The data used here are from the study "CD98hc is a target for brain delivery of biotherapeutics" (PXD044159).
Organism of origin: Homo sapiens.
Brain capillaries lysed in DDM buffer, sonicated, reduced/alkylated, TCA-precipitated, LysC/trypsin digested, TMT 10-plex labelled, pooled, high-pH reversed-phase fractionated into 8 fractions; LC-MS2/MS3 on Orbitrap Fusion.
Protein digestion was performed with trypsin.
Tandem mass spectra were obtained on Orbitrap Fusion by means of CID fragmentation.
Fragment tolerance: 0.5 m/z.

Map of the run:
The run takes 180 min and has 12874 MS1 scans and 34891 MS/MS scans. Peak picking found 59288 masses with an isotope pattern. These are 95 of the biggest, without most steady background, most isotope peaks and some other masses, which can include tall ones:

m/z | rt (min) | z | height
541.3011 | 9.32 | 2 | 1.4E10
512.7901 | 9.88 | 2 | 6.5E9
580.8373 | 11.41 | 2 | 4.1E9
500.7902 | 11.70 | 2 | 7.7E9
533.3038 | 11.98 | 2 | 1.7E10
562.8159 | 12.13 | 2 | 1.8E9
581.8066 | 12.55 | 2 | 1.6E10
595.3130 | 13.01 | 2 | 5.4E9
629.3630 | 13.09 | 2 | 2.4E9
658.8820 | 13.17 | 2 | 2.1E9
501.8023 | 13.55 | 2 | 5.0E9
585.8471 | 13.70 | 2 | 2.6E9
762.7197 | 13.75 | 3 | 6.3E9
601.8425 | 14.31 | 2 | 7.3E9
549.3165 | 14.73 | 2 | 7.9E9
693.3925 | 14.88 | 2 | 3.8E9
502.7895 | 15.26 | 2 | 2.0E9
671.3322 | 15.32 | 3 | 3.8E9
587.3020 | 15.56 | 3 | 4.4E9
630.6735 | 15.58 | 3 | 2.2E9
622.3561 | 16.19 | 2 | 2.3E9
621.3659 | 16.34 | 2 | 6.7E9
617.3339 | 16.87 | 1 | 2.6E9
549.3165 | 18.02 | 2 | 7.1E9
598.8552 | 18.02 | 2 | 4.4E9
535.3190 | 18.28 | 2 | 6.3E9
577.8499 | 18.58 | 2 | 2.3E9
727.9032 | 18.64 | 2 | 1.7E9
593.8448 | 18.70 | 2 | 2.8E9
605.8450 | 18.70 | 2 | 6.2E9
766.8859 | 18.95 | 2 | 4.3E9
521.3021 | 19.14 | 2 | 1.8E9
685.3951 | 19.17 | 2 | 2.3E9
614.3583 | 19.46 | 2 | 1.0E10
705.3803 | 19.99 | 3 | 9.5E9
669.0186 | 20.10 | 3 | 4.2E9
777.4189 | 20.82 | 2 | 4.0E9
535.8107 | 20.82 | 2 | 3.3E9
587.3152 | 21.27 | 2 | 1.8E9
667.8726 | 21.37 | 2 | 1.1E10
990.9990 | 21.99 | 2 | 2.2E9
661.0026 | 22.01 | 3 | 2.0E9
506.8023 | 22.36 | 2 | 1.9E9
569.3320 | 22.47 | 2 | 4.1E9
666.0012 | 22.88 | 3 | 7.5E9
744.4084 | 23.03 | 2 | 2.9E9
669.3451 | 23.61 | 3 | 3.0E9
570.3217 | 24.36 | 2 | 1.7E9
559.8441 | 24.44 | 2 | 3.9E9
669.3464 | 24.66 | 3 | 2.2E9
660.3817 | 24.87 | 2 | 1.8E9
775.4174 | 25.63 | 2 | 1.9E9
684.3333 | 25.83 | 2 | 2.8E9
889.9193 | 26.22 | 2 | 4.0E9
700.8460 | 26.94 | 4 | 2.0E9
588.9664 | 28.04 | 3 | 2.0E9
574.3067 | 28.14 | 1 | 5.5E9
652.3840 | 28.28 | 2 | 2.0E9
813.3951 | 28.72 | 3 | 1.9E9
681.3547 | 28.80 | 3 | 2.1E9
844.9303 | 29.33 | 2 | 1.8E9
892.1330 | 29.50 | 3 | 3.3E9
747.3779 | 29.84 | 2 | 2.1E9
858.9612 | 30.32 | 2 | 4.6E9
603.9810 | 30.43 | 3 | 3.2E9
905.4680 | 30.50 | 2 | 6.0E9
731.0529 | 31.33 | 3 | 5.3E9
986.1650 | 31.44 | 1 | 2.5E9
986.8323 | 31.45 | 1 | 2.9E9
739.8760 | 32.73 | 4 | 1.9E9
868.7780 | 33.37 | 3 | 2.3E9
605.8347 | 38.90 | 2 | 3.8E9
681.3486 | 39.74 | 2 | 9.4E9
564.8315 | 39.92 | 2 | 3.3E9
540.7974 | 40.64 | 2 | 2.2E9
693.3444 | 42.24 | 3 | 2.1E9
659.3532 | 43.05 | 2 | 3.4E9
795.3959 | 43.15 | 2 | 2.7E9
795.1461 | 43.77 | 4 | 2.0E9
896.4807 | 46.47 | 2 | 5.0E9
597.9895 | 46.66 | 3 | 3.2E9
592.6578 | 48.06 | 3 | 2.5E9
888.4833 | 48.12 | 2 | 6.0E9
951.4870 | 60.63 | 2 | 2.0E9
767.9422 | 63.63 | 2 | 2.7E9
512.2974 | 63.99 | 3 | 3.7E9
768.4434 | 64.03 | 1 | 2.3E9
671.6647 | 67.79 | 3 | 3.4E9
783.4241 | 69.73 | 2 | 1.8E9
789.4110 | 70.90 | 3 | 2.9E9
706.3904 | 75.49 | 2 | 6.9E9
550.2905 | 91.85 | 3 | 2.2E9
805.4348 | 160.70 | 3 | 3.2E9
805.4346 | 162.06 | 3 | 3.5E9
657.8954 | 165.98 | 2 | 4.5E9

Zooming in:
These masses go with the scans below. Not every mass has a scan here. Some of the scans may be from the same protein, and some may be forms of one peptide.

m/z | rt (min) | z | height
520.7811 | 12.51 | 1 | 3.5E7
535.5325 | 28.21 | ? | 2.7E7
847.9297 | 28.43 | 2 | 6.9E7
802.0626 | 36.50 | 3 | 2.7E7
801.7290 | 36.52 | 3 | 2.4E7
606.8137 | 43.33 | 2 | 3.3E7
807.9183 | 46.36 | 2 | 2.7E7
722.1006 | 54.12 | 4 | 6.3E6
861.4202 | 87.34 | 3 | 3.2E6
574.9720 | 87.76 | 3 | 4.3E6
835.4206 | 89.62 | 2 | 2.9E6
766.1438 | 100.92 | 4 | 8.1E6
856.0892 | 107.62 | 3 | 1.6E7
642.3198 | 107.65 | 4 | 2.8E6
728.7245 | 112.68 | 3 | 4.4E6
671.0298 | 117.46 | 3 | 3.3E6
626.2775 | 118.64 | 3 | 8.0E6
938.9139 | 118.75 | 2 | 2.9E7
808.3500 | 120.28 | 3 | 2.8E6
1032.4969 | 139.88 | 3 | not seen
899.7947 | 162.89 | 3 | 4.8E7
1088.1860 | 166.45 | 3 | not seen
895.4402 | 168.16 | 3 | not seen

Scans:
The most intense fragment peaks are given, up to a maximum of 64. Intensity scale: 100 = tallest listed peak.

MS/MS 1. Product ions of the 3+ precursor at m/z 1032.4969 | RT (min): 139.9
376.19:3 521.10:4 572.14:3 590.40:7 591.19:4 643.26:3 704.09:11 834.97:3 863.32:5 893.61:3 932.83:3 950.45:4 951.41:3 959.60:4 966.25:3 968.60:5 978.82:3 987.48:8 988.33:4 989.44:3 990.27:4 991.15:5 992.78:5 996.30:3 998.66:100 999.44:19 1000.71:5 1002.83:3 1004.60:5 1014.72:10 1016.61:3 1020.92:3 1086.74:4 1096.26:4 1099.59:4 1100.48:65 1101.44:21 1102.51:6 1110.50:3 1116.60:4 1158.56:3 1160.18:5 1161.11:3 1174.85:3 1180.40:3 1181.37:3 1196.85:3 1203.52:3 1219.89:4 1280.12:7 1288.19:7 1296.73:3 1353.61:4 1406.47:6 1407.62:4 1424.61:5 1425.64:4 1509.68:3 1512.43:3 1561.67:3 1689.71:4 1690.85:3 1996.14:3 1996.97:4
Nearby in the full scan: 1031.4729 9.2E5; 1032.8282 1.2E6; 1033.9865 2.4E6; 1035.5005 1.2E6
Plausible peptides:
1. [TMT6plex]-GGMDYAYIPPPGLQPEPGYGYAPN[Deamidated]QGR (0.55)
2. [TMT6plex]-GGMDYAYIPPPGLQPEPGYGYAPNQ[Deamidated]GR (0.30)
Same sequence; the site is what is uncertain.
Assignments, taking the likeliest candidate:
590.40,b4
643.26,y6
704.09,y13^2+
863.32,y8
987.48,b7
988.33,b7 isotope
998.66,y19^2+
1100.48,b8
1101.44,b8 isotope
1180.40,y11
1406.47,y13
1407.62,y13 isotope
1561.67,b13
1689.71,b14
1690.85,b14 isotope

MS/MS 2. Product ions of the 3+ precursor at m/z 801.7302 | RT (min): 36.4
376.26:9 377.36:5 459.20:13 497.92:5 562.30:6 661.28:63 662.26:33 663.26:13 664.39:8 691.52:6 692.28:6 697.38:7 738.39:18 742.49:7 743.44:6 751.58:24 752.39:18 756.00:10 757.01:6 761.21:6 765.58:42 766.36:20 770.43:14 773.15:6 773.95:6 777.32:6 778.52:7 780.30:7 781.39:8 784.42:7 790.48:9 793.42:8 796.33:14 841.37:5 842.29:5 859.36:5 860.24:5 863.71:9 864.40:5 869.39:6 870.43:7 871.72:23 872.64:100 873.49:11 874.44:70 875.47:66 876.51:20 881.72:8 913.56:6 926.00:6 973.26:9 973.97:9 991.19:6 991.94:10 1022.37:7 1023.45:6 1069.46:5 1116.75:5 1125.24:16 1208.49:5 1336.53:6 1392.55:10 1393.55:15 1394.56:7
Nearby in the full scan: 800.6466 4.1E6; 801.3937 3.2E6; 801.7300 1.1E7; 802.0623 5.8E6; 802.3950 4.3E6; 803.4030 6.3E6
Plausible peptides:
1. [TMT6plex]-NDSDPTYGQQGHPNTWK[TMT6plex] (0.99)
Assignments:
376.26,y1
459.20,b2
562.30,y2
661.28,b4
662.26,b4 isotope
691.52,y10^2+
765.58,b12^2+
777.32,y4
841.37,b6-H2O
859.36,b6
871.72,y13^2+
874.44,y5
973.26,y15^2+
1022.37,b7
1023.45,b7 isotope
1392.55,b11

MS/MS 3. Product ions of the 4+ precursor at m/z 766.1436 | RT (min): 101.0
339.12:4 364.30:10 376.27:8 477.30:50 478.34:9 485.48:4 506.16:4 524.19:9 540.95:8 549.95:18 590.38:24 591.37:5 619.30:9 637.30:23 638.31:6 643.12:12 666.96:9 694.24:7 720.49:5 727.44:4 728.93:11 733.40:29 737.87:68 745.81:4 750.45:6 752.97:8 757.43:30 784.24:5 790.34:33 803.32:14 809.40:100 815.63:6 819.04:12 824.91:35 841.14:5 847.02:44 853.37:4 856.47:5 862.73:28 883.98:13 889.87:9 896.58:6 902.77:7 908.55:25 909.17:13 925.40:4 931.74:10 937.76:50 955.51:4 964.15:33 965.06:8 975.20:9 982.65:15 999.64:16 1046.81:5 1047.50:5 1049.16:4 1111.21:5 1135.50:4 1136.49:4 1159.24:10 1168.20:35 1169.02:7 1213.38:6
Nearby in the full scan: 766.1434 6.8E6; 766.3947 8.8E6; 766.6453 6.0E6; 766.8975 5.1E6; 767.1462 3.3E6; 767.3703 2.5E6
Plausible peptides:
1. GGHSGQLGPSSVAPSFRPEDELEHLTK[TMT6plex] (0.99)
Assignments:
339.12,b4
364.30,y4^2+
376.27,y1
477.30,y2
478.34,y2 isotope
485.48,y6^2+
506.16,b6-H2O
524.19,b6
549.95,y7^2+
590.38,y3
591.37,y3 isotope
619.30,b7-H2O
637.30,b7
638.31,b7 isotope
643.12,y14^3+
666.96,y15^3+
694.24,b8
720.49,y10^2+
727.44,y4
728.93,y17^3+
790.34,y19^3+
809.40,y20^3+
824.91,b24^3+
847.02,y21^3+
856.47,y5
862.73,b25^3+
908.55,y23^3+
937.76,y24^3+
964.15,y14^2+
982.65,b20^2+
999.64,y15^2+
1049.16,y16^2+
1135.50,b13
1159.24,b23-H2O^2+
1168.20,b23^2+

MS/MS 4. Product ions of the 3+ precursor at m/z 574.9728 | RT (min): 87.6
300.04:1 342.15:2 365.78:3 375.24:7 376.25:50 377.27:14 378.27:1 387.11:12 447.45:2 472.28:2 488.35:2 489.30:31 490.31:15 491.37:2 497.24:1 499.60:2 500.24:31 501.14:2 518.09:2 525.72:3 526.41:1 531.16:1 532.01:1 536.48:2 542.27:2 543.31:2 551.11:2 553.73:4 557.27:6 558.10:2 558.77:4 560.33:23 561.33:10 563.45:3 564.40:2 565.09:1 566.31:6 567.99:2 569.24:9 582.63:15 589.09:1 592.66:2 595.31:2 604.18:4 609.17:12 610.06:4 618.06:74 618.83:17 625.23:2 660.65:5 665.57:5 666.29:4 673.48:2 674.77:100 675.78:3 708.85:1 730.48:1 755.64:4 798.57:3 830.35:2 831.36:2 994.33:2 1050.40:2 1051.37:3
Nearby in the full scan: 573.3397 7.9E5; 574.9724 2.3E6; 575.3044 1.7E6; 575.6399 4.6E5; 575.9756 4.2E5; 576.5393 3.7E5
Plausible peptides:
1. DSHSFQGAYGLALK[TMT6plex] (0.85)
Assignments:
365.78,y5^2+
376.25,y1
377.27,y1 isotope
472.28,y2-NH3
489.30,y2
525.72,b10^2+
542.27,y3-H2O
560.33,y3
561.33,y3 isotope
569.24,precursor-H2O^3+
582.63,b11^2+
609.17,b12-NH3^2+ or b12-H2O^2+
618.06,b12^2+
673.48,y4
674.77,b13^2+
830.35,b8

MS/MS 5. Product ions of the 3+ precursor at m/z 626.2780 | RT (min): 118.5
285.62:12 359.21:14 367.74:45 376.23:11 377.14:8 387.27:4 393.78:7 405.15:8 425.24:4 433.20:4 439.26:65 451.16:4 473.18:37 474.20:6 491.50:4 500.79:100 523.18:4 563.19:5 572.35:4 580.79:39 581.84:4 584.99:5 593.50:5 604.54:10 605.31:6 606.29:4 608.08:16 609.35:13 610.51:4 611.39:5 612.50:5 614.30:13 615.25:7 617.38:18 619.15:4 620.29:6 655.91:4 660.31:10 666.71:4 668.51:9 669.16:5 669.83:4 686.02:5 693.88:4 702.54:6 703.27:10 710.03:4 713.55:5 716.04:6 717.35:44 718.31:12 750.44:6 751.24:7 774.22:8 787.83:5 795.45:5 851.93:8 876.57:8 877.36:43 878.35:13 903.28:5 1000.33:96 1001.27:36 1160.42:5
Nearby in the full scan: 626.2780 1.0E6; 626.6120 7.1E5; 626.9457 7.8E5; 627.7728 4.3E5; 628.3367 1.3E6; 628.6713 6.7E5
Plausible peptides:
1. [TMT6plex]-DGAPFC[Carbamidomethyl]PEC[Carbamidomethyl]YFER (0.99)
Assignments:
285.62,b4^2+
359.21,b5^2+
433.20,y3-H2O
439.26,b6^2+
451.16,y3
473.18,b3
474.20,b3 isotope
500.79,y7^2+
580.79,y8^2+
614.30,y4
703.27,y10^2+
717.35,b5
718.31,b5 isotope
774.22,y5
851.93,b12^2+
877.36,b6
878.35,b6 isotope
903.28,y6
1000.33,y7
1001.27,y7 isotope
1160.42,y8

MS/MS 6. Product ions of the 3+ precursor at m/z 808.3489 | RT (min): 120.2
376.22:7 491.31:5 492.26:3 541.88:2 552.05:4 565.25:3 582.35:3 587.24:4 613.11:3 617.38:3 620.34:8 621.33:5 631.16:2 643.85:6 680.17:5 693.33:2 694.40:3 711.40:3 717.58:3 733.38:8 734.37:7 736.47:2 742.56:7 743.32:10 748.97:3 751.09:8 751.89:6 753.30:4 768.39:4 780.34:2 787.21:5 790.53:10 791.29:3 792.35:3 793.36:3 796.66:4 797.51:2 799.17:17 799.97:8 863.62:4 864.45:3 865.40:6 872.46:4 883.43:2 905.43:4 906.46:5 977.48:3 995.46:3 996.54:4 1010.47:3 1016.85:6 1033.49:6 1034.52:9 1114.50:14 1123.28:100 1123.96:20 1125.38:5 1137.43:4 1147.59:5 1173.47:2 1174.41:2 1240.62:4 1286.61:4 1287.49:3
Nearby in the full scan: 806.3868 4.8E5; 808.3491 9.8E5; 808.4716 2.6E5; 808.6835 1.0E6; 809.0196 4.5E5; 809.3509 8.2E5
Plausible peptides:
1. [TMT6plex]-AYC[Carbamidomethyl]EPC[Carbamidomethyl]YINTLEQC[Carbamidomethyl]NVC[Carbamidomethyl] (0.90)
Assignments:
552.05,y4
680.17,y5
753.30,b4
799.17,b11-H2O^2+
1010.47,b6
1123.28,b16^2+
1137.43,y9
1173.47,b7
1286.61,b8
1287.49,b8 isotope

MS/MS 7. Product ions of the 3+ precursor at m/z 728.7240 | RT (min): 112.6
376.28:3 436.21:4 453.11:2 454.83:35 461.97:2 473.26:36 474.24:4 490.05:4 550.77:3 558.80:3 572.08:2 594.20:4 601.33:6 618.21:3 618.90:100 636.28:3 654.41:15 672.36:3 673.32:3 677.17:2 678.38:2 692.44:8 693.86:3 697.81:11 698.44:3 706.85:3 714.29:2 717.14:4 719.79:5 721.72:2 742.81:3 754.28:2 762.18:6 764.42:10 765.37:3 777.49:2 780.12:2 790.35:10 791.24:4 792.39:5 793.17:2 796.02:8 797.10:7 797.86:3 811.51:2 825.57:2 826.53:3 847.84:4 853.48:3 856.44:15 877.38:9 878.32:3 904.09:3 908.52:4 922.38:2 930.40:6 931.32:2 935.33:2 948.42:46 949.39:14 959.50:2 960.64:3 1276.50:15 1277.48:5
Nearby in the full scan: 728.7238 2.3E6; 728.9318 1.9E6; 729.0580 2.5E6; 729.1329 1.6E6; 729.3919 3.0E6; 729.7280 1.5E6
Plausible peptides:
1. TYITDPVSAPC[Carbamidomethyl]APPLQPK[TMT6plex] (0.99)
Assignments:
376.28,y1
454.83,y6^2+
473.26,y2
474.24,y2 isotope
594.20,b5
601.33,y3
618.90,y9^2+
654.41,y10^2+
697.81,y11^2+
790.35,b7
791.24,b7 isotope
792.39,b15^2+
796.02,y13^2+
811.51,y5
853.48,y14^2+
856.44,b16^2+
877.38,b8
878.32,b8 isotope
904.09,y15^2+
908.52,y6
930.40,b9-H2O
931.32,b9-H2O isotope
948.42,b9
949.39,b9 isotope
960.64,y16^2+
1276.50,b12
1277.48,b12 isotope

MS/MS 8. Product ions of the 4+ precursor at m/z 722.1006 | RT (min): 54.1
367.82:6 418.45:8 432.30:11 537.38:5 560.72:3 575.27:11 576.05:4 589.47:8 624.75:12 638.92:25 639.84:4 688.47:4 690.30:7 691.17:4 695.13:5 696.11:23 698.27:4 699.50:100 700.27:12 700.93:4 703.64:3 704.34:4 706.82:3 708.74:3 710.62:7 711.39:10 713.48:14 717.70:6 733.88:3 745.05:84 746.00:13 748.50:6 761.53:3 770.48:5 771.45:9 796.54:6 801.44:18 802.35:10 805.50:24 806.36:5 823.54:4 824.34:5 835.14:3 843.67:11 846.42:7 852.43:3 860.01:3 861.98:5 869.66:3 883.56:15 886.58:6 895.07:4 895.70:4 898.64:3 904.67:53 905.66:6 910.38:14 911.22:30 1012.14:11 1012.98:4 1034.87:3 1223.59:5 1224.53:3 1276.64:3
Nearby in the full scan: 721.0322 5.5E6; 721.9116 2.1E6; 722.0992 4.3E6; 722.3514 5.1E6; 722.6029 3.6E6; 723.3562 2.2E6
Plausible peptides:
1. [TMT6plex]-QGYREPC[Carbamidomethyl]GVPN[Deamidated]GGYYRPEGTLER (0.98)
Assignments:
432.30,b5^2+
575.27,y5
638.92,b9^2+
696.11,b16^3+
699.50,y12^2+
704.34,y6
745.05,b11^2+
771.45,b18^3+
801.44,y7
802.35,y7 isotope
805.50,y14^2+
843.67,y22^3+
883.56,b14^2+ or y16^2+
904.67,b22^3+
1012.14,y18^2+
1276.64,b9

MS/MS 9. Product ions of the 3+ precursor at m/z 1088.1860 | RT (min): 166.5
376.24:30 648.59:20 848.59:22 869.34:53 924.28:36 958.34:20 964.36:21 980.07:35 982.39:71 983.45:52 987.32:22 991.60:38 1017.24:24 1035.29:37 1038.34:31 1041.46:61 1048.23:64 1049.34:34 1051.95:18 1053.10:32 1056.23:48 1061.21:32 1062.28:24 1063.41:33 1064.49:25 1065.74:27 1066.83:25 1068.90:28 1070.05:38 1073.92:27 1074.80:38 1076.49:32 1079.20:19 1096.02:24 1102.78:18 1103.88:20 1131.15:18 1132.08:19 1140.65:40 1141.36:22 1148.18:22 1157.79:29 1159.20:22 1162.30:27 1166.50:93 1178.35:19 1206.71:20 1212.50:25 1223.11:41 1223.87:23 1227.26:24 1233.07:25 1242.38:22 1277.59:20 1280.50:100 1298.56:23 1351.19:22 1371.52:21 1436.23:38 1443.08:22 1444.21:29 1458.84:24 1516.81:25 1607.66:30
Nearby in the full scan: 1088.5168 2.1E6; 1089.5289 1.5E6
Plausible peptides:
1. [TMT6plex]-YDATMIEINPMVEDSDGAVLC[Carbamidomethyl]M[Oxidation]DAK[TMT6plex] (0.90)
Assignments:
376.24,y1
869.34,y5
924.28,b6
964.36,y6-H2O
982.39,y6
983.45,y6 isotope
1056.23,b17^2+
1132.08,b19-H2O^2+
1141.36,b19^2+
1166.50,b8
1277.59,b21^2+
1280.50,b9
1351.19,b22^2+
1444.21,b24^2+
1607.66,b12

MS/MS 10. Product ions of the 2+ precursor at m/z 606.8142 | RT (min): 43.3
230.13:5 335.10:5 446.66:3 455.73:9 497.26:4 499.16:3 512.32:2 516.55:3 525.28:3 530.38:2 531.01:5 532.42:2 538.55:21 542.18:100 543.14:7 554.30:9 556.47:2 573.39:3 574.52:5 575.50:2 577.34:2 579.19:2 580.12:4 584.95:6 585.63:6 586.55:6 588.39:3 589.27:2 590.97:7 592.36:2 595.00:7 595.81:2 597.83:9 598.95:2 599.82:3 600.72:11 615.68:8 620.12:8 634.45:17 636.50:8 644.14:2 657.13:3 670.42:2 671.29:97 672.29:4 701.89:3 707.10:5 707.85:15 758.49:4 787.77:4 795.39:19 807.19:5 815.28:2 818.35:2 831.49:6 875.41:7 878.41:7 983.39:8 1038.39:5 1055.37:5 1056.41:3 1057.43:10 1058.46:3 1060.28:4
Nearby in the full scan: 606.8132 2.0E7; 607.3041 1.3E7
Plausible peptides:
1. [TMT6plex]-PATGDFGYR (0.99)
Assignments:
499.16,b3
525.28,y4-NH3
542.18,y4
543.14,y4 isotope
597.83,precursor-H2O^2+
657.13,y5
671.29,b5
672.29,b5 isotope
815.28,y7
818.35,b6
875.41,b7
1038.39,b8

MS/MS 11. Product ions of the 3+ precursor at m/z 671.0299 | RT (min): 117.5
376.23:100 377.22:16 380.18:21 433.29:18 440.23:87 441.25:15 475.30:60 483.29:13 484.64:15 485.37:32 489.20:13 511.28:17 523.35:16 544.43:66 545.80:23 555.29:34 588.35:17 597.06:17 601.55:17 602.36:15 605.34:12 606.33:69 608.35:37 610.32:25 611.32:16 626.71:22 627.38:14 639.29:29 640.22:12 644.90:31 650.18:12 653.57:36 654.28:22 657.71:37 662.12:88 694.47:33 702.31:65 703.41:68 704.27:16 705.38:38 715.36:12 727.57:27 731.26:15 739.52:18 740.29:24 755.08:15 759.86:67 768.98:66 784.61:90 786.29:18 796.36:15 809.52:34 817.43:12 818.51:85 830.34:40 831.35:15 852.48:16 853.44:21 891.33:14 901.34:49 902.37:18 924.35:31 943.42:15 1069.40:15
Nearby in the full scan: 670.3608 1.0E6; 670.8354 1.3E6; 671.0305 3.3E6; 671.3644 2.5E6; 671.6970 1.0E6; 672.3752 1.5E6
Plausible peptides:
1. SHDEITIQPGDIVMVK[TMT6plex] (0.99)
Assignments:
376.23,y1
377.22,y1 isotope
475.30,y2
511.28,b9^2+
544.43,y8^2+
588.35,y3-H2O or b11-H2O^2+
606.33,y3
608.35,y9^2+
654.28,b12^2+
703.41,b13^2+
705.38,y4
715.36,y11^2+
768.98,b14^2+
796.36,b7
818.51,y5
924.35,b8

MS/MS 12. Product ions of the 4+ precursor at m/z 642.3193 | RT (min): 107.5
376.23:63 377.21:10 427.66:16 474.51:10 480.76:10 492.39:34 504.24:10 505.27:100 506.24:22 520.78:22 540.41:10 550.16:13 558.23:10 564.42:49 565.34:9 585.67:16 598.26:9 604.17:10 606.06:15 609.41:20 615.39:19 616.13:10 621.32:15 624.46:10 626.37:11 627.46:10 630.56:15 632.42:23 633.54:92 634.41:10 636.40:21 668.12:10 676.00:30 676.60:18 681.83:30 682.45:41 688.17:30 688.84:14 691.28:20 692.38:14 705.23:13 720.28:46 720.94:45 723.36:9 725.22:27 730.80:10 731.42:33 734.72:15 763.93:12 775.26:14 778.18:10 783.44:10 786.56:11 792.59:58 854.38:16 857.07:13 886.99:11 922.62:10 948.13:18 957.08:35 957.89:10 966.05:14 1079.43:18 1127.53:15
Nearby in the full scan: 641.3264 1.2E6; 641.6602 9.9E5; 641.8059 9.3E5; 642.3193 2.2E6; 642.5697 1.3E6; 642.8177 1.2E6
Plausible peptides:
1. [TMT6plex]-LAYGGYEGSPQGYAEASMEK[TMT6plex] (0.99)
Assignments:
376.23,y1
377.21,y1 isotope
505.27,y2
506.24,y2 isotope
636.40,y3
691.28,b5
705.23,b12^2+ or y4-H2O
720.28,y11^2+
723.36,y4
763.93,y12^2+
792.59,y13^2+
854.38,b6
857.07,y14^2+
886.99,b15^2+
922.62,b16^2+
957.08,b17-H2O^2+
966.05,b17^2+
1127.53,b9

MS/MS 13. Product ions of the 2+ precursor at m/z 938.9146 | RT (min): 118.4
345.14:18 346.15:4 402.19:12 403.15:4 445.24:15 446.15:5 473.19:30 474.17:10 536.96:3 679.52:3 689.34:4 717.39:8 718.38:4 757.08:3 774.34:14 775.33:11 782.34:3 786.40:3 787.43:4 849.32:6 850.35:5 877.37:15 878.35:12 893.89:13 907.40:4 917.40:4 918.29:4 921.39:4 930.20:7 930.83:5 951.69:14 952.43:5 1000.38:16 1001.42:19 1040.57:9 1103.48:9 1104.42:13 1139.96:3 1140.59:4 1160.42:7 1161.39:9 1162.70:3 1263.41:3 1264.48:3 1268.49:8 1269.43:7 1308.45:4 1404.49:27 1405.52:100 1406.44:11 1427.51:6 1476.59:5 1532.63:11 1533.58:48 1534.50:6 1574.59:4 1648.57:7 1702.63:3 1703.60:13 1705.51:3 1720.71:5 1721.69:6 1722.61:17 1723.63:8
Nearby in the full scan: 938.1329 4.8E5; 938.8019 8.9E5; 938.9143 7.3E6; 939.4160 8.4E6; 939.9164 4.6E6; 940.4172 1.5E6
The same neutral mass as scan 5, in a different charge state and at about the same time. Shared peaks include scan 5's b3, b5, b6, y5, y7 and y8.
Plausible peptides:
1. [TMT6plex]-DGAPFC[Carbamidomethyl]PEC[Carbamidomethyl]YFER (0.99)
Assignments:
345.14,b1
402.19,b2
403.15,b2 isotope
445.24,a3
473.19,b3
474.17,b3 isotope
689.34,a5
717.39,b5
718.38,b5 isotope
774.34,y5
849.32,a6
877.37,b6
1000.38,y7
1103.48,b8
1160.42,y8
1263.41,b9
1404.49,y10
1532.63,y12
1702.63,b12

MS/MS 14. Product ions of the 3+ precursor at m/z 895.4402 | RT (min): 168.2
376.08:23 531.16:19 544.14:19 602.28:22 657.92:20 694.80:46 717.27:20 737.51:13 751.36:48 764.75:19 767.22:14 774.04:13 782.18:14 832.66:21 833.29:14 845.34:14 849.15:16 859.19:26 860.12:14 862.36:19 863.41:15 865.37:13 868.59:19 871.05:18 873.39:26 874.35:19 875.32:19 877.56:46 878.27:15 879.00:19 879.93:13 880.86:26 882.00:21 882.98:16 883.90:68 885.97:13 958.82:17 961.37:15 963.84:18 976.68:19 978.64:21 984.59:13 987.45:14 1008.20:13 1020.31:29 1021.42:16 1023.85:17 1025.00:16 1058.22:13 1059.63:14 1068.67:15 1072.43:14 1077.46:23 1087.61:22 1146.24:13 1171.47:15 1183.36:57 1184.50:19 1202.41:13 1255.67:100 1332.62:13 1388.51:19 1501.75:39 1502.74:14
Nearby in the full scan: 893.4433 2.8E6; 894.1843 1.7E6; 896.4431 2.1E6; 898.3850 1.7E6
Plausible peptides:
1. [TMT6plex]-IFNIQLEDEGIYEC[Carbamidomethyl]EAENIR (0.99)
Assignments:
531.16,y4
602.28,y5
694.80,b10^2+
717.27,b4
751.36,b11^2+
845.34,b5
873.39,y7-H2O
874.35,y7-H2O isotope
984.59,y16^2+
1020.31,y8
1021.42,y8 isotope
1068.67,b16-H2O^2+
1077.46,b16^2+
1087.61,b7
1171.47,y19^2+
1183.36,y9
1184.50,y9 isotope
1202.41,b8
1255.67,b19^2+
1388.51,b10
1501.75,b11
1502.74,b11 isotope

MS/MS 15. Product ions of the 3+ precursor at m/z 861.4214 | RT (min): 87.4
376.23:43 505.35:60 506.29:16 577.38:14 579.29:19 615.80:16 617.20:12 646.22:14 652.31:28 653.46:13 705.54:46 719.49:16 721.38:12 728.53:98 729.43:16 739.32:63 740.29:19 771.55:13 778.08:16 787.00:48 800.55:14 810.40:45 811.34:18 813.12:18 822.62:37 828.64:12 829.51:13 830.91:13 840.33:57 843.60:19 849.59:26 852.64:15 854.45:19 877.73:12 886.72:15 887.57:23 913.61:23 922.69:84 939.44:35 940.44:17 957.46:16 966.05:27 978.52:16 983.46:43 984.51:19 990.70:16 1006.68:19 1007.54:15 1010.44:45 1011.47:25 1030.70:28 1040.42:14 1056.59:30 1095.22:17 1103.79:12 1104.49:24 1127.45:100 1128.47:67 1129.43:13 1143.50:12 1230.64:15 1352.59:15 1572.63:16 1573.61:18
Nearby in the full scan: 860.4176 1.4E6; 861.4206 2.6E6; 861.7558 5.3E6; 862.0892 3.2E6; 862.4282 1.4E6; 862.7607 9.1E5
Compared with scan 12, this peptide measures about 15.99 Da heavier. Recurring here: that scan's b6, b9, b16^2+, y1 and y2. Shifted by that mass, divided by the ion's charge: scan 12's y3 to 652.31, y4 to 739.32, y11^2+ to 728.53, y13^2+ to 800.55.
Plausible peptides:
1. [TMT6plex]-LAYGGYEGSPQGYAEASM[Oxidation]EK[TMT6plex] (0.99)
Assignments:
376.23,y1
505.35,y2
506.29,y2 isotope
577.38,b3
615.80,y9^2+
652.31,y3
653.46,y3 isotope
705.54,b12^2+
719.49,y11-H2O^2+
721.38,y4-H2O
728.53,y11^2+
739.32,y4
740.29,y4 isotope
778.08,b13-H2O^2+
787.00,b13^2+
800.55,y13^2+
810.40,y5
811.34,y5 isotope
822.62,b14^2+
854.45,b6
913.61,b16-H2O^2+
922.69,b16^2+
939.44,y6
940.44,y6 isotope
966.05,b17^2+ or y16-H2O^2+
983.46,b7
984.51,b7 isotope
1010.44,y7
1011.47,y7 isotope
1040.42,b8
1104.49,b19^2+
1127.45,b9
1128.47,b9 isotope
1230.64,y9
1352.59,b11
1572.63,b13
1573.61,b13 isotope

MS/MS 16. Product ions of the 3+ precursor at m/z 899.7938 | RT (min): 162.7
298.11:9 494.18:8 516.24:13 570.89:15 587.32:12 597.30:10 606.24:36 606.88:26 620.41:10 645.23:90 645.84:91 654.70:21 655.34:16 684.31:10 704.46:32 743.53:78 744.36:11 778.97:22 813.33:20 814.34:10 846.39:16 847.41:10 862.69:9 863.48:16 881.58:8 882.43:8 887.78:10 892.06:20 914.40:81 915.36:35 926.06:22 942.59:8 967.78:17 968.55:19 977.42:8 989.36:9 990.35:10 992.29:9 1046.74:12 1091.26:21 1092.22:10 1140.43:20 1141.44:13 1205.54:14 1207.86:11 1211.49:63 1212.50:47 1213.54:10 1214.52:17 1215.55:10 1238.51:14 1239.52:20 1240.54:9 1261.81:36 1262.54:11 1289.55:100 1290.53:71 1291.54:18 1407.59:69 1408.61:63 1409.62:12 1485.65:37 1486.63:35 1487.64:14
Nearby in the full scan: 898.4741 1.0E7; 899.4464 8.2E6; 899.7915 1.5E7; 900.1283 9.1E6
Plausible peptides:
1. [TMT6plex]-DPLEETPEAPVPTNMSTAADLLR picked at isotope +1 (0.90)
Assignments:
516.24,y4
587.32,y5
606.24,b9^2+
645.23,y12^2+
684.31,b4
704.46,b11^2+
743.53,y14^2+
778.97,y15^2+
813.33,b5
814.34,b5 isotope
846.39,y8
847.41,y8 isotope
892.06,y17^2+
914.40,b6
915.36,b6 isotope
926.06,b15^2+
942.59,y18^2+
977.42,y9
1091.26,b19^2+ or y10
1140.43,b8
1141.44,b8 isotope
1205.54,b21^2+
1211.49,b9
1212.50,b9 isotope
1261.81,b22^2+
1289.55,y12
1290.53,y12 isotope
1407.59,b11
1408.61,b11 isotope
1485.65,y14
1486.63,y14 isotope

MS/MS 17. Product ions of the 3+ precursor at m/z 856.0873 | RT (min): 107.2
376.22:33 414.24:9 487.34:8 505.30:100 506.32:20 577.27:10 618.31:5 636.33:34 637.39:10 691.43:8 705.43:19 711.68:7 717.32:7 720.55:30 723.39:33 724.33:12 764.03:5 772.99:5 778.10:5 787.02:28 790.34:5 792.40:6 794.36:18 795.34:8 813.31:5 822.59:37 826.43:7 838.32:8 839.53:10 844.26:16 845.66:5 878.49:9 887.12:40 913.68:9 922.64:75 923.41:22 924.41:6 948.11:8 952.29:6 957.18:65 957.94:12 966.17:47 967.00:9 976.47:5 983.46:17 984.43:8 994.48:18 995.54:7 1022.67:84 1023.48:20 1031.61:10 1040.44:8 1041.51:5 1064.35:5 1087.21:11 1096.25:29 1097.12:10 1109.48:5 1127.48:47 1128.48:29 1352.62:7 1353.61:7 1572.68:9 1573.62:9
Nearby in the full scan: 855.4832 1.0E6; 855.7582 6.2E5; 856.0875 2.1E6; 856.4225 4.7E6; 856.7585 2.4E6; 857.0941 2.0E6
Same neutral mass as scan 12, at another charge and at about the same time. Recurring here: scan 12's b17^2+, y1, y2, y3, y4, y11^2+, y12^2+ and y13^2+.
Plausible peptides:
1. [TMT6plex]-LAYGGYEGSPQGYAEASMEK[TMT6plex] (0.99)
Assignments:
376.22,y1
414.24,b2
487.34,y2-H2O
505.30,y2
506.32,y2 isotope
577.27,b3
618.31,y3-H2O
636.33,y3
637.39,y3 isotope
691.43,b5
705.43,b12^2+ or y4-H2O
720.55,y11^2+
723.39,y4
724.33,y4 isotope
764.03,y12^2+
787.02,b13^2+
792.40,y13^2+
794.36,y5
795.34,y5 isotope
813.31,b14-H2O^2+
822.59,b14^2+
826.43,a6
887.12,b15^2+
913.68,b16-H2O^2+
922.64,b16^2+
923.41,y6
924.41,y6 isotope
957.18,b17-H2O^2+
966.17,b17^2+
976.47,y7-H2O
983.46,b7
984.43,b7 isotope
994.48,y7
1022.67,b18-H2O^2+
1031.61,b18^2+
1040.44,b8
1041.51,b8 isotope
1087.21,b19-H2O^2+
1096.25,b19^2+
1109.48,b9-H2O
1127.48,b9
1128.48,b9 isotope
1352.62,b11
1353.61,b11 isotope
1572.68,b13
1573.62,b13 isotope

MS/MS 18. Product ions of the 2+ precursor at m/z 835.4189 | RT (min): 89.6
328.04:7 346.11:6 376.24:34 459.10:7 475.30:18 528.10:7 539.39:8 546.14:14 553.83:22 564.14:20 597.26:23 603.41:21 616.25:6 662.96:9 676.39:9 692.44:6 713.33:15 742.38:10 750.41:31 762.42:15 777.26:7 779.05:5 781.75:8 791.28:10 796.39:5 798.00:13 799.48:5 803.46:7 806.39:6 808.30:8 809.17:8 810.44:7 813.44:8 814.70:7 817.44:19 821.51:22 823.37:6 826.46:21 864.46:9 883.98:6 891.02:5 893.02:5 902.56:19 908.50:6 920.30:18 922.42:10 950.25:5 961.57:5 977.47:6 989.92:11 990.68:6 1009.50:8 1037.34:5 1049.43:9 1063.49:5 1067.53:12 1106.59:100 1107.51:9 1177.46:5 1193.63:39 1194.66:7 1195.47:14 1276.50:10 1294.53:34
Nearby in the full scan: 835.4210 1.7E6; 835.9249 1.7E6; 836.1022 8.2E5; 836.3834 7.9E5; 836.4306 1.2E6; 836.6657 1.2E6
Plausible peptides:
1. DETMSPSTAFQVK[TMT6plex] (0.99)
Assignments:
328.04,b3-H2O
346.11,b3
376.24,y1
459.10,b4-H2O
475.30,y2
546.14,b5-H2O
553.83,y8^2+
564.14,b5
597.26,y9^2+
603.41,y3
662.96,y10^2+
713.33,y11^2+
750.41,y4
803.46,y5-H2O
821.51,y5
826.46,precursor-H2O^2+
920.30,b9
922.42,y6
1009.50,y7
1049.43,b10-H2O
1067.53,b10
1106.59,y8
1107.51,y8 isotope
1177.46,b11-H2O
1193.63,y9
1194.66,y9 isotope
1195.47,b11
1276.50,b12-H2O
1294.53,b12

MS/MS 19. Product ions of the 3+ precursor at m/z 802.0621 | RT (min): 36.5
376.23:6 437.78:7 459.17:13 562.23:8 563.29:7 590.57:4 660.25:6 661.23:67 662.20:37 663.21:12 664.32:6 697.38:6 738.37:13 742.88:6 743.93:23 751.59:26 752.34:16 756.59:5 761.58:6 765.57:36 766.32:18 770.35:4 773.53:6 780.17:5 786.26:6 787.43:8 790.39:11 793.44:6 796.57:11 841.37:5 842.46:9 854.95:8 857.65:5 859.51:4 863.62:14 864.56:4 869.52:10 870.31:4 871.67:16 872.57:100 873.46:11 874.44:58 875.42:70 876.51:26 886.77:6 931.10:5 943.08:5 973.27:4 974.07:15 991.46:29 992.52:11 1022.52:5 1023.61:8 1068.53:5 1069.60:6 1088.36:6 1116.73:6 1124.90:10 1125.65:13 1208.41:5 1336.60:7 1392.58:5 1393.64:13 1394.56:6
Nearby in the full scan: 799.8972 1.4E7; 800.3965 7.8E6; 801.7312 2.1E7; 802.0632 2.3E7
Against scan 2, the neutral mass is about 1.00 Da heavier. Recurring here: scan 2's b2, b4, b12^2+, y1, y2 and y5.
Plausible peptides:
1. [TMT6plex]-NDSDPTYGQ[Deamidated]QGHPNTWK[TMT6plex] (0.60)
2. [TMT6plex]-NDSDPTYGQQ[Deamidated]GHPNTWK[TMT6plex] (0.25)
Same sequence; the site is what is uncertain.
Assignments, taking the likeliest candidate:
376.23,y1
437.78,y5^2+
459.17,b2
562.23,y2
661.23,b4
662.20,b4 isotope
697.38,b11^2+
765.57,b12^2+
773.53,y11^2+
841.37,b6-H2O
863.62,y13-H2O^2+
871.67,b14^2+
872.57,y13^2+
874.44,y5
1068.53,y7
1208.41,b9
1336.60,b10
1393.64,b11
1394.56,b11 isotope

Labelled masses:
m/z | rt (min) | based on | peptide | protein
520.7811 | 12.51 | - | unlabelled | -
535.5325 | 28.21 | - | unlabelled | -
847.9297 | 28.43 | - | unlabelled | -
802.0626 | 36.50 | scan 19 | [TMT6plex]-NDSDPTYGQ[Deamidated]QGHPNTWK[TMT6plex] (site uncertain) | LPP
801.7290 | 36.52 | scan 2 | [TMT6plex]-NDSDPTYGQQGHPNTWK[TMT6plex] | LPP
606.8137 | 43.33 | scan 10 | [TMT6plex]-PATGDFGYR | TNS2
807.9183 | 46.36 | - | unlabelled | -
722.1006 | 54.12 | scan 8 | [TMT6plex]-QGYREPC[Carbamidomethyl]GVPN[Deamidated]GGYYRPEGTLER | TNS2
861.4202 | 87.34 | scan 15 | [TMT6plex]-LAYGGYEGSPQGYAEASM[Oxidation]EK[TMT6plex] | TNS2
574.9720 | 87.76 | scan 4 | DSHSFQGAYGLALK[TMT6plex] | TNS2
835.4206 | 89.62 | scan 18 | DETMSPSTAFQVK[TMT6plex] | CNTN1
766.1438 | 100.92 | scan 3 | GGHSGQLGPSSVAPSFRPEDELEHLTK[TMT6plex] | LPP
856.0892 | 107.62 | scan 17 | [TMT6plex]-LAYGGYEGSPQGYAEASMEK[TMT6plex] | TNS2
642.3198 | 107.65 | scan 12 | [TMT6plex]-LAYGGYEGSPQGYAEASMEK[TMT6plex] | TNS2
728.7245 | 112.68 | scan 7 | TYITDPVSAPC[Carbamidomethyl]APPLQPK[TMT6plex] | LPP
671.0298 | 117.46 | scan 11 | SHDEITIQPGDIVMVK[TMT6plex] | ITSN1
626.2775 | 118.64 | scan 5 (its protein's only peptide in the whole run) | [TMT6plex]-DGAPFC[Carbamidomethyl]PEC[Carbamidomethyl]YFER | TGFB1I1 (rests on one peptide)
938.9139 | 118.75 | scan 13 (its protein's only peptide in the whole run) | [TMT6plex]-DGAPFC[Carbamidomethyl]PEC[Carbamidomethyl]YFER | TGFB1I1 (rests on one peptide)
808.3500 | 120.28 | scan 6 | [TMT6plex]-AYC[Carbamidomethyl]EPC[Carbamidomethyl]YINTLEQC[Carbamidomethyl]NVC[Carbamidomethyl] | LPP
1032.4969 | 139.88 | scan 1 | [TMT6plex]-GGMDYAYIPPPGLQPEPGYGYAPN[Deamidated]QGR (site uncertain) | LPP
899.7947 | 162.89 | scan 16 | [TMT6plex]-DPLEETPEAPVPTNMSTAADLLR picked at isotope +1 | TNS2
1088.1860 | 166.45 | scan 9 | [TMT6plex]-YDATMIEINPMVEDSDGAVLC[Carbamidomethyl]M[Oxidation]DAK[TMT6plex] | SUCLA2
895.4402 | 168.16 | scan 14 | [TMT6plex]-IFNIQLEDEGIYEC[Carbamidomethyl]EAENIR | CNTN1

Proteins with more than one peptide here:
- Scans 1, 2, 3, 6, 7 and 19: 5 peptides of Lipoma-preferred partner (LPP, Q93052). These scans cover residues 269-295, 311-327, 354-398 and 463-479 of its 612 residues.
- Scans 4, 8, 10, 12, 15, 16 and 17: 5 peptides of Tensin-2 (TNS2, Q63HR2). These scans cover residues 596-618, 621-640, 661-669, 1166-1179 and 1249-1271 of its 1409 residues.
- Scans 14 and 18: 2 peptides of Contactin-1 (CNTN1, Q12860). These scans cover residues 297-316 and 771-783 of its 1018 residues.